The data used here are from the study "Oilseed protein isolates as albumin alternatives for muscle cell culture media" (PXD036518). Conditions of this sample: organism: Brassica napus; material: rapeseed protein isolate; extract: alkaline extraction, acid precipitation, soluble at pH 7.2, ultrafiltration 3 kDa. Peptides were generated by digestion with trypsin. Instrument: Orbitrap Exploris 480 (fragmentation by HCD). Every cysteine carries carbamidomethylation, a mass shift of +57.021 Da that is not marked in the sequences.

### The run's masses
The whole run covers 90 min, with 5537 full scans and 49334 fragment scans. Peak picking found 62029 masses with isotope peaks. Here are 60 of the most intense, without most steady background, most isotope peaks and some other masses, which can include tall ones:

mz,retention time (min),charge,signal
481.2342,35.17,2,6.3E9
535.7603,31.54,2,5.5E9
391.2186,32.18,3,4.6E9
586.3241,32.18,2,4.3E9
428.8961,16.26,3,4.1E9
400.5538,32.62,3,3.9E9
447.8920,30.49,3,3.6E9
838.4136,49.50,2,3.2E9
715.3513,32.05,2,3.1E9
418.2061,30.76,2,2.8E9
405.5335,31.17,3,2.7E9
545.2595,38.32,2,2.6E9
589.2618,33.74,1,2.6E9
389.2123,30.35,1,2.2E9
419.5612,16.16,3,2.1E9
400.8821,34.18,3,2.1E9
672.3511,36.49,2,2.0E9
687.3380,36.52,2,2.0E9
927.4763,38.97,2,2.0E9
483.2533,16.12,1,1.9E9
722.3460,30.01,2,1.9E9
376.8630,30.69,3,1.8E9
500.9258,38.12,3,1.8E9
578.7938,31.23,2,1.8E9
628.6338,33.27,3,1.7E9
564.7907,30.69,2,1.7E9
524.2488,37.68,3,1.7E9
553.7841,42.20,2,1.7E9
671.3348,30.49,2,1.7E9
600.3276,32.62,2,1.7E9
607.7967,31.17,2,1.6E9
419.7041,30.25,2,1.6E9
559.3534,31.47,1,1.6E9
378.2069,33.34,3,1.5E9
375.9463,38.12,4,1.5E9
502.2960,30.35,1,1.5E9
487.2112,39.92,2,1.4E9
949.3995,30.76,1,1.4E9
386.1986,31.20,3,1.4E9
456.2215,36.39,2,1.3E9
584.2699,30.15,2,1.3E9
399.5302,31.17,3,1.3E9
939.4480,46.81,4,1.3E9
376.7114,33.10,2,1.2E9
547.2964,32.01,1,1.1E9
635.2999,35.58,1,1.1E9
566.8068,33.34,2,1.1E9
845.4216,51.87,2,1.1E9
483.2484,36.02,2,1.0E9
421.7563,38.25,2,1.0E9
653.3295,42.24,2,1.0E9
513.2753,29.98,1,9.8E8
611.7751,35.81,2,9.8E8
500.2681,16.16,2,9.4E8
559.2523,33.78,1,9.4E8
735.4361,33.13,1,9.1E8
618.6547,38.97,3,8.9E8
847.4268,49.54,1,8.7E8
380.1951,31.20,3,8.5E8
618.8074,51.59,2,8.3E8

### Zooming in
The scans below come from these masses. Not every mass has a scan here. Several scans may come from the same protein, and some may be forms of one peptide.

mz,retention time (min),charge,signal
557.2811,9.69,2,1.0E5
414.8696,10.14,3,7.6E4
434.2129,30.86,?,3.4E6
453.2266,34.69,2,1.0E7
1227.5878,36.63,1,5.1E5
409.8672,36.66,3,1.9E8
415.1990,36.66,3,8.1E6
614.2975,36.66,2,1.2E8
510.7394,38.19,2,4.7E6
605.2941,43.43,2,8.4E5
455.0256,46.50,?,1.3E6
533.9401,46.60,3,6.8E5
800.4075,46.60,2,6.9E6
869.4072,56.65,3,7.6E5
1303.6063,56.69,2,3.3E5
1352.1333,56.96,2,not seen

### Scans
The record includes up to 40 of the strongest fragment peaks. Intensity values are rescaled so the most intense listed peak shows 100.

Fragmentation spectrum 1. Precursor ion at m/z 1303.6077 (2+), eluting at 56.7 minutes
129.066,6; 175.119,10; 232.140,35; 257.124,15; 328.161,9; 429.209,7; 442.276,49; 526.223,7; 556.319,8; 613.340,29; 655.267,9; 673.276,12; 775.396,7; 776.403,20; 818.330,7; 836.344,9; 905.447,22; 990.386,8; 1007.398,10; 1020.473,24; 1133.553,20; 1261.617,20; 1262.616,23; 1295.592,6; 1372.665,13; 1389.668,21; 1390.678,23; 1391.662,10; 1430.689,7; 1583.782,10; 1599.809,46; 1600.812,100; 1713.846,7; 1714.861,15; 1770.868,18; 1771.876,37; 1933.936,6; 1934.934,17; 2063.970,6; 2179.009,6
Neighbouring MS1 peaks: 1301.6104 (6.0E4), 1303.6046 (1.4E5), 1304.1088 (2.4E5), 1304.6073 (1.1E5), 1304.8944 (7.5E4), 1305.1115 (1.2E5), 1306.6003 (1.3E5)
Proposed peptide: GAQATDEYGNPIQQLDEYGNPIGR
Assignment confidence: 99%
Fragment annotation: 129.066 = b2, 175.119 = y1, 232.140 = y2, 257.124 = b3, 328.161 = b4, 429.209 = b5, 442.276 = y4, 526.223 = b6-18, 556.319 = y5, 613.340 = y6, 655.267 = b7-18, 673.276 = b7, 776.403 = y7, 818.330 = b8-18, 836.344 = b8, 905.447 = y8, 990.386 = b10-17, 1007.398 = b10, 1020.473 = y9, 1133.553 = y10, 1261.617 = y11, 1262.616 = y11 13C, 1389.668 = y12, 1390.678 = y12 13C, 1599.809 = y14, 1713.846 = y15, 1770.868 = y16, 1771.876 = y16 13C, 1933.936 = y17

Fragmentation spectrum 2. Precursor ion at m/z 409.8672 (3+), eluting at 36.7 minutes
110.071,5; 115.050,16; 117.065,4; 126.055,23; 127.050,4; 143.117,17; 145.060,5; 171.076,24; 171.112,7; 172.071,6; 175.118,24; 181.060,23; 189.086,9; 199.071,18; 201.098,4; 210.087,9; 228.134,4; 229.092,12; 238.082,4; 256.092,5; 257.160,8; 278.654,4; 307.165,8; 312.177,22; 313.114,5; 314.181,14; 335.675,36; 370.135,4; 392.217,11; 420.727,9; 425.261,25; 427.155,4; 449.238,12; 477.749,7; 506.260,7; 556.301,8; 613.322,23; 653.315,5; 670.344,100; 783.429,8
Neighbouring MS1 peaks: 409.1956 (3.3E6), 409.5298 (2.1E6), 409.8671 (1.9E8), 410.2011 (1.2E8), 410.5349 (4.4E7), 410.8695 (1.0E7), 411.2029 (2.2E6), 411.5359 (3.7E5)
Proposed peptide: ESGGGGLGGMLHR
Assignment confidence: 99%
Fragment annotation: 110.071 = imm H, 115.050 = int. GG, 117.065 = int. SG-28, 127.050 = int. SG-18, 143.117 = int. GL-28, 145.060 = int. SG, 171.112 = int. GL, 172.071 = int. GGG, 175.118 = y1, 189.086 = a2, 199.071 = b2-18, 228.134 = int. GGL, 229.092 = int. GGGG, 256.092 = b3-18, 278.654 = y4^2+, 307.165 = y5^2+, 312.177 = y2, 313.114 = b4-18, 335.675 = y6^2+, 370.135 = b5-18, 392.217 = y7^2+, 420.727 = y8^2+, 425.261 = y3, 427.155 = b6-18, 449.238 = y9^2+, 477.749 = y10^2+, 506.260 = y11^2+, 556.301 = y4, 613.322 = y5, 653.315 = y6-17, 670.344 = y6, 783.429 = y7

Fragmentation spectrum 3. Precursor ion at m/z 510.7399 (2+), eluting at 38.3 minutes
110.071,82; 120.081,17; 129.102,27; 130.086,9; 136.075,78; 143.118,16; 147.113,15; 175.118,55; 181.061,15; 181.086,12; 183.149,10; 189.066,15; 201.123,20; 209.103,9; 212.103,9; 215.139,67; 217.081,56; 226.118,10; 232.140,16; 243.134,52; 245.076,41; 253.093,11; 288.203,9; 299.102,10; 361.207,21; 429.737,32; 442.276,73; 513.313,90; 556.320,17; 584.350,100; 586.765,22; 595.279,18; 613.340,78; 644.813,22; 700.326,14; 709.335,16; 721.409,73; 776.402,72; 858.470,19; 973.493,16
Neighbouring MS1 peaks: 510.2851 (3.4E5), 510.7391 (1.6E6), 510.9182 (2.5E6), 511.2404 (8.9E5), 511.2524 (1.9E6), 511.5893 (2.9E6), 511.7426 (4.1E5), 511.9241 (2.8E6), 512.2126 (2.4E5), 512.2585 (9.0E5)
Relative to scan 1, the neutral mass is about 1585.74 Da lighter. Recurring here: scan 1's y1, y2, y4, y5, y6 and y7.
Proposed peptide: DEYGNPIGR
Assignment confidence: 99%
Fragment annotation: 136.075 = imm Y, 175.118 = y1, 217.081 = a2, 232.140 = y2, 245.076 = b2, 442.276 = y4, 556.320 = y5, 613.340 = y6, 776.402 = y7

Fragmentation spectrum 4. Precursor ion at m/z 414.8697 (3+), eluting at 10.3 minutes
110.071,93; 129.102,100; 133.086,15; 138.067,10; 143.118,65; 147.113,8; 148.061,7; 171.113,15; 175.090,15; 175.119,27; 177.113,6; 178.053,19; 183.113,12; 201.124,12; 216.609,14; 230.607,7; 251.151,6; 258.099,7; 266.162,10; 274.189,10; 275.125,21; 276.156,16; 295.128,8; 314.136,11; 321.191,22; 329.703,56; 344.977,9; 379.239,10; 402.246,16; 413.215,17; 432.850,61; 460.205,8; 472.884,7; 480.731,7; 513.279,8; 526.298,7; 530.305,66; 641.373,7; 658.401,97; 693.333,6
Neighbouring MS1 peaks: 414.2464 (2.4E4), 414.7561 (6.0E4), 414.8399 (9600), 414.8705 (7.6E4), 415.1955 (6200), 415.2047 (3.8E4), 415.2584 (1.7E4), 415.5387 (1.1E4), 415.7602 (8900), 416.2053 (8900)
Proposed peptide: HHGQEQLHKE
Assignment confidence: 99%
Fragment annotation: 110.071 = imm H, 138.067 = b2^2+, 148.061 = y1, 230.607 = b4^2+, 275.125 = b2, 276.156 = y2, 295.128 = b5^2+, 314.136 = b3-18, 413.215 = y3, 460.205 = b4, 526.298 = y4

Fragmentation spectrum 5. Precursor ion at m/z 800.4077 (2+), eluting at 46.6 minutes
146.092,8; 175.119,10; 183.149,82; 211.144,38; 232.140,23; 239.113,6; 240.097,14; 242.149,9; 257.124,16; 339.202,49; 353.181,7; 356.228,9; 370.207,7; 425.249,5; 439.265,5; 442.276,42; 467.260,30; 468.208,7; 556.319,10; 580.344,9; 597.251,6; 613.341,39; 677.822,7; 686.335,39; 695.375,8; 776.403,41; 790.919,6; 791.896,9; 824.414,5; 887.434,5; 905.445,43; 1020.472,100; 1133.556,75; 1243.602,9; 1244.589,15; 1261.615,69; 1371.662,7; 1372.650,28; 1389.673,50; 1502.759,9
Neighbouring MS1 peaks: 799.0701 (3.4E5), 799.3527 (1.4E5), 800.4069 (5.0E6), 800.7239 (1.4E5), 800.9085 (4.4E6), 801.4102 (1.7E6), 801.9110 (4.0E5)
Relative to scan 3, the neutral mass is about 579.34 Da heavier. Shared peaks include scan 3's y1, y2, y4, y5, y6 and y7. Moved by the same mass: that scan's b2 to 824.414 (b7 here).
Proposed peptide: PIQQLDEYGNPIGR
Assignment confidence: 99%
Fragment annotation: 175.119 = y1, 183.149 = a2, 211.144 = b2, 232.140 = y2, 242.149 = int. IQ, 257.124 = int. QQ, 339.202 = b3, 370.207 = int. IQQ, 425.249 = y4-17, 439.265 = a4, 442.276 = y4, 467.260 = b4, 556.319 = y5, 580.344 = b5, 613.341 = y6, 686.335 = y12-18^2+, 695.375 = b6, 776.403 = y7, 791.896 = p-17^2+, 824.414 = b7, 887.434 = y8-18, 905.445 = y8, 1020.472 = y9, 1133.556 = y10, 1243.602 = y11-18, 1244.589 = y11-17, 1261.615 = y11, 1371.662 = y12-18, 1372.650 = y12-17, 1389.673 = y12, 1502.759 = y13

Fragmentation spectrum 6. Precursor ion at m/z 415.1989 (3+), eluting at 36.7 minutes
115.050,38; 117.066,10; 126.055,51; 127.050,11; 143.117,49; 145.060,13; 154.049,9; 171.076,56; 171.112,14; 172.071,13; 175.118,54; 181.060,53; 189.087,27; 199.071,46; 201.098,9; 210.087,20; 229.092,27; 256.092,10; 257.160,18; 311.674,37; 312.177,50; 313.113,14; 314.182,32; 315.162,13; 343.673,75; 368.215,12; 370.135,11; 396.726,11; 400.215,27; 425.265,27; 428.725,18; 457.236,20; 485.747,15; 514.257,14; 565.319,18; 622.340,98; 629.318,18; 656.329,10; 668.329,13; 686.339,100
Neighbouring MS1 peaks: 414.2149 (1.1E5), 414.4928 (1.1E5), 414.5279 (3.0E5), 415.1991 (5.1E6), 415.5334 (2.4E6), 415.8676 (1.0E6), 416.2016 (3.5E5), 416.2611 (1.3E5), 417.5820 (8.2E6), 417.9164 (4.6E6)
Against scan 2, this peptide measures about 16.00 Da heavier. The peaks in common include scan 2's y1, y2 and y3. Shifted by that mass, divided by the ion's charge: that scan's y5 to 629.318, y5^2+ to 315.162, y6 to 686.339, y6^2+ to 343.673, y7^2+ to 400.215.
Proposed peptide: ESGGGGLGGM(ox)LHR
Assignment confidence: 99%
Fragment annotation: 115.050 = int. GG, 117.066 = int. SG-28, 127.050 = int. SG-18, 143.117 = int. GL-28, 145.060 = int. SG, 171.112 = int. GL, 172.071 = int. GGG, 175.118 = y1, 189.087 = a2, 199.071 = b2-18, 229.092 = int. GGGG, 256.092 = b3-18, 311.674 = y6-64^2+, 312.177 = y2, 313.113 = b4-18, 315.162 = y5^2+, 343.673 = y6^2+, 368.215 = y7-64^2+, 370.135 = b5-18, 396.726 = y8-64^2+, 400.215 = y7^2+, 425.265 = y3, 428.725 = y8^2+, 457.236 = y9^2+, 485.747 = y10^2+, 514.257 = y11^2+, 565.319 = y5-64, 622.340 = y6-64, 629.318 = y5, 686.339 = y6

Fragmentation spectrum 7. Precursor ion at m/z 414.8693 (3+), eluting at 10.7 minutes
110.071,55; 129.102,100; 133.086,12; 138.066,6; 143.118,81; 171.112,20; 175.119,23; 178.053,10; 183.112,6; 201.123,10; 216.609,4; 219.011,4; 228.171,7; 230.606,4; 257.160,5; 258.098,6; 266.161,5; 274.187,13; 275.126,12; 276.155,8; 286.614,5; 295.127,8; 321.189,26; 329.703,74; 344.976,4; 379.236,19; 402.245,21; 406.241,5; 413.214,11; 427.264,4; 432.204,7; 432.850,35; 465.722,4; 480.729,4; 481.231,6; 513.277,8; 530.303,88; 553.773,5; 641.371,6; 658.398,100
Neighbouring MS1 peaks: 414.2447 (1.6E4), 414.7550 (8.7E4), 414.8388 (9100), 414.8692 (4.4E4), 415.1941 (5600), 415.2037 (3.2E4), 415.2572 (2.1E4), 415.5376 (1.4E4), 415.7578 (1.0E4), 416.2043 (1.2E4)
The same precursor as scan 4 and at about the same time. Recurring here: scan 4's b2, b2^2+, b4^2+, b5^2+, y2 and y3.
Proposed peptide: HHGQEQLHKE
Assignment confidence: 55%
Fragment annotation: 110.071 = imm H, 138.066 = b2^2+, 230.606 = b4^2+, 275.126 = b2, 276.155 = y2, 286.614 = b5-17^2+, 295.127 = b5^2+, 413.214 = y3

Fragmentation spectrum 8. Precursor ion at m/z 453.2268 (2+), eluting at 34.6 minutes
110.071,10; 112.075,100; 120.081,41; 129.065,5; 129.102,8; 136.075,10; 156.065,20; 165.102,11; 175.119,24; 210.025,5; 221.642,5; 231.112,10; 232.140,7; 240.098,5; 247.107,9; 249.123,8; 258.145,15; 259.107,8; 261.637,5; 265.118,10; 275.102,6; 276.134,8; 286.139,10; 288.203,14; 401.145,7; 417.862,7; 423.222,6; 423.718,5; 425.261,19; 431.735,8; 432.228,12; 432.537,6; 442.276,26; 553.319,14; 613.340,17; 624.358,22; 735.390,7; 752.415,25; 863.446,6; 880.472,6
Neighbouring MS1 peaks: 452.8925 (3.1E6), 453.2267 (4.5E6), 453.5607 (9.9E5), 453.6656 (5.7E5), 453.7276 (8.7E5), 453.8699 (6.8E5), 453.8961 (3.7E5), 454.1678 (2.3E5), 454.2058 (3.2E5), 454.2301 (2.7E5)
Relative to scan 3, the neutral mass is about 115.03 Da lighter. Shared peaks include that scan's y1, y2, y4 and y6.
Proposed peptide: EYGNPIGR
Assignment confidence: 98%
Fragment annotation: 136.075 = imm Y, 175.119 = y1, 221.642 = y4^2+, 232.140 = y2, 265.118 = a2, 275.102 = b2-18, 442.276 = y4, 613.340 = y6

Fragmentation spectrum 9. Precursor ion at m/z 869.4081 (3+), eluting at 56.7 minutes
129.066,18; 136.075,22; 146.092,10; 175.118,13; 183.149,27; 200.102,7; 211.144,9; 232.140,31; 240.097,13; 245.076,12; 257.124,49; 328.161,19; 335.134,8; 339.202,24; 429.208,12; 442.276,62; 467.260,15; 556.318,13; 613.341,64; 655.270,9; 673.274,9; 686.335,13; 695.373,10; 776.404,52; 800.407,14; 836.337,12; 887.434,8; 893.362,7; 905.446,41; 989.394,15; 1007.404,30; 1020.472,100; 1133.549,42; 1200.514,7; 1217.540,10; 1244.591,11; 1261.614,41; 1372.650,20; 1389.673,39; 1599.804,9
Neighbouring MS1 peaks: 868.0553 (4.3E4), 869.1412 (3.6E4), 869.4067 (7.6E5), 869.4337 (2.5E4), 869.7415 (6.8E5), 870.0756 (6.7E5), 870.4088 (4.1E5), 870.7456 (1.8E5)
The same neutral mass as scan 1, at another charge and at about the same time. Shared peaks include that scan's y6, y7, y8, y9, y10, y11, y12 and y14.
Proposed peptide: GAQATDEYGNPIQQLDEYGNPIGR
Assignment confidence: 99%
Fragment annotation: 129.066 = b2, 136.075 = imm Y, 175.118 = y1, 183.149 = int. PI-28, 200.102 = int. AQ, 211.144 = int. PI, 232.140 = y2, 240.097 = b3-17, 245.076 = int. DE, 257.124 = b3, 328.161 = b4, 335.134 = int. YGN, 339.202 = int. PIQ, 429.208 = b5, 442.276 = y4, 467.260 = int. PIQQ, 556.318 = y5, 613.341 = y6, 655.270 = b7-18, 673.274 = b7, 686.335 = y12-18^2+, 695.373 = int. PIQQLD, 776.404 = y7, 800.407 = y14^2+, 836.337 = b8, 887.434 = y8-18, 893.362 = b9, 905.446 = y8, 989.394 = b10-18, 1007.404 = b10, 1020.472 = y9, 1133.549 = y10, 1200.514 = b12-17, 1217.540 = b12, 1244.591 = y11-17, 1261.614 = y11, 1372.650 = y12-17, 1389.673 = y12, 1599.804 = y14

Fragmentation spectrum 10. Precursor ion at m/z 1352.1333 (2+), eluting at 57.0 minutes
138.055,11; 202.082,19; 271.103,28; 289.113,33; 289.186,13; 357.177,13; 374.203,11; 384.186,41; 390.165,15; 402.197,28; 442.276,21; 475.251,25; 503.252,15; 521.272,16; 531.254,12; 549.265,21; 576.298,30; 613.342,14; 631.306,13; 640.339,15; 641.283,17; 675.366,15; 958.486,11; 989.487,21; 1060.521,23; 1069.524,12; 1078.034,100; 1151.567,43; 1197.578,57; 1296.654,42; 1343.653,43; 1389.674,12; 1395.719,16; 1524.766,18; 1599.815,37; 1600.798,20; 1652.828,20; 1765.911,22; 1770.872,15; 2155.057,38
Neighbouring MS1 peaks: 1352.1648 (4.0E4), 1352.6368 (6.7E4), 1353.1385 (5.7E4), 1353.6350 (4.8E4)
Relative to scan 9, the neutral mass is about 97.05 Da heavier. Shared peaks include scan 9's y4, y6, y12 and y14.
Proposed peptide: PGAQATDEYGNPIQQLDEYGNPIGR
Assignment confidence: 90%
Fragment annotation: 442.276 = y4, 613.342 = y6, 641.283 = b7, 1389.674 = y12, 1599.815 = y14, 1770.872 = y16

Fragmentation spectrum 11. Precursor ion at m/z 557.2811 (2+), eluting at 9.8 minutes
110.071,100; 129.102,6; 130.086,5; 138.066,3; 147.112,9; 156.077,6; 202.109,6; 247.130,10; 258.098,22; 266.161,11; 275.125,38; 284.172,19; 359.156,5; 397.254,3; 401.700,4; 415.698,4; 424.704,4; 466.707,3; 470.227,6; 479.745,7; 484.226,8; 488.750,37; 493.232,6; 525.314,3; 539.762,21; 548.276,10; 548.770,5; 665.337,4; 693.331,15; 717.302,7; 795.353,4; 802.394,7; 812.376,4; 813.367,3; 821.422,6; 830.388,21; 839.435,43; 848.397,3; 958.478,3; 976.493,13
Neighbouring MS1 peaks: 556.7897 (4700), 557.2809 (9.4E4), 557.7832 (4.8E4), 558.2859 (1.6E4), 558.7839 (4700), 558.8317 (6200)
Against scan 4, the neutral mass is about 129.04 Da lighter. Recurring here: that scan's b2. Moved by the same mass: that scan's y2 to 147.112 (y1 here), y3 to 284.172 (y2 here), y4 to 397.254 (y3 here).
Proposed peptide: HHGQEQLHK
Assignment confidence: 99%
Fragment annotation: 110.071 = imm H, 129.102 = y1-18, 130.086 = y1-17, 147.112 = y1, 247.130 = a2, 266.161 = y2-18, 275.125 = b2, 284.172 = y2, 359.156 = b6^2+, 397.254 = y3, 415.698 = b7^2+, 479.745 = y8-18^2+, 484.226 = b8^2+, 488.750 = y8^2+, 525.314 = y4, 548.276 = p-18^2+, 548.770 = p-17^2+, 717.302 = b6, 802.394 = a7, 812.376 = b7-18, 813.367 = b7-17, 821.422 = y7-18, 830.388 = b7, 839.435 = y7, 958.478 = y8-18, 976.493 = y8

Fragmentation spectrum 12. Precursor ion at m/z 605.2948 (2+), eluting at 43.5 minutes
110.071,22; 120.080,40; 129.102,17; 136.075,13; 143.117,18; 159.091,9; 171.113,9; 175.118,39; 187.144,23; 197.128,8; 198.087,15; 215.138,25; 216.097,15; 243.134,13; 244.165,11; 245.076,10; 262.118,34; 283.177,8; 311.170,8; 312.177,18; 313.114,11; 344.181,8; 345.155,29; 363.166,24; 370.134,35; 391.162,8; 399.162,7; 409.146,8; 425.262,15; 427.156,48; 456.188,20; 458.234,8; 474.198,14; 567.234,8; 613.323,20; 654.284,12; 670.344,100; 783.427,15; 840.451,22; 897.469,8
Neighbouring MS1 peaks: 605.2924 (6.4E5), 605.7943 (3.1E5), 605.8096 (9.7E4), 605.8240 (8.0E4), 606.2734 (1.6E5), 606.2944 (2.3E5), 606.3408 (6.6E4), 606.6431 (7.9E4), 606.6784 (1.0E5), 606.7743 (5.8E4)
Against scan 2, this peptide measures about 18.00 Da lighter. Recurring here: that scan's y1, y2, y3, y5, y6 and y7.
Proposed peptide: ES(-h2o)GGGGLGGMLHR
Assignment confidence: 55%
Lower-ranked matches: E(-h2o)SGGGGLGGMLHR (confidence 30%)
Same sequence; the site is what is uncertain.
Fragment annotation for the leading candidate: 110.071 = imm H, 143.117 = int. GL-28, 171.113 = int. GL, 175.118 = y1, 312.177 = y2, 313.114 = b4, 370.134 = b5, 399.162 = a6, 409.146 = b6-18, 425.262 = y3, 427.156 = b6, 613.323 = y5, 654.284 = b9, 670.344 = y6, 783.427 = y7, 840.451 = y8, 897.469 = y9

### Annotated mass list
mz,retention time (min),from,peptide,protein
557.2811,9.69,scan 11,HHGQEQLHK,hypothetical protein (A0A816NPL7)
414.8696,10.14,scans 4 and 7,HHGQEQLHKE,hypothetical protein (A0A816NPL7)
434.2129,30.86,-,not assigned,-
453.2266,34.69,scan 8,EYGNPIGR,hypothetical protein (A0A816NPL7)
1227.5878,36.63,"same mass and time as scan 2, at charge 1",ESGGGGLGGMLHR,hypothetical protein (A0A816NPL7)
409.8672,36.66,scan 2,ESGGGGLGGMLHR,hypothetical protein (A0A816NPL7)
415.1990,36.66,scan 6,ESGGGGLGGM(ox)LHR,hypothetical protein (A0A816NPL7)
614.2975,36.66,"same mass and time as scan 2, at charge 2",ESGGGGLGGMLHR,hypothetical protein (A0A816NPL7)
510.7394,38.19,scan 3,DEYGNPIGR,hypothetical protein (A0A816NPL7)
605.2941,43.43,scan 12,ES(-h2o)GGGGLGGMLHR (site uncertain),hypothetical protein (A0A816NPL7)
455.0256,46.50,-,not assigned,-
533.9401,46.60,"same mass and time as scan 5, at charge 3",PIQQLDEYGNPIGR,hypothetical protein (A0A816NPL7)
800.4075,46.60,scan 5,PIQQLDEYGNPIGR,hypothetical protein (A0A816NPL7)
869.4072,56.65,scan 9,GAQATDEYGNPIQQLDEYGNPIGR,hypothetical protein (A0A816NPL7)
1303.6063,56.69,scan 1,GAQATDEYGNPIQQLDEYGNPIGR,hypothetical protein (A0A816NPL7)
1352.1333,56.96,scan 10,PGAQATDEYGNPIQQLDEYGNPIGR,hypothetical protein (A0A816NPL7)

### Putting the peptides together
- Scans 1, 2, 3, 4, 5, 6, 8, 9, 10, 11 and 12: 8 peptides of hypothetical protein (DARMORV10_A09P10080.1, A0A816NPL7). These scans cover residues 8-32 and 77-98 of its 179 residues. Scan 7 may belong here too.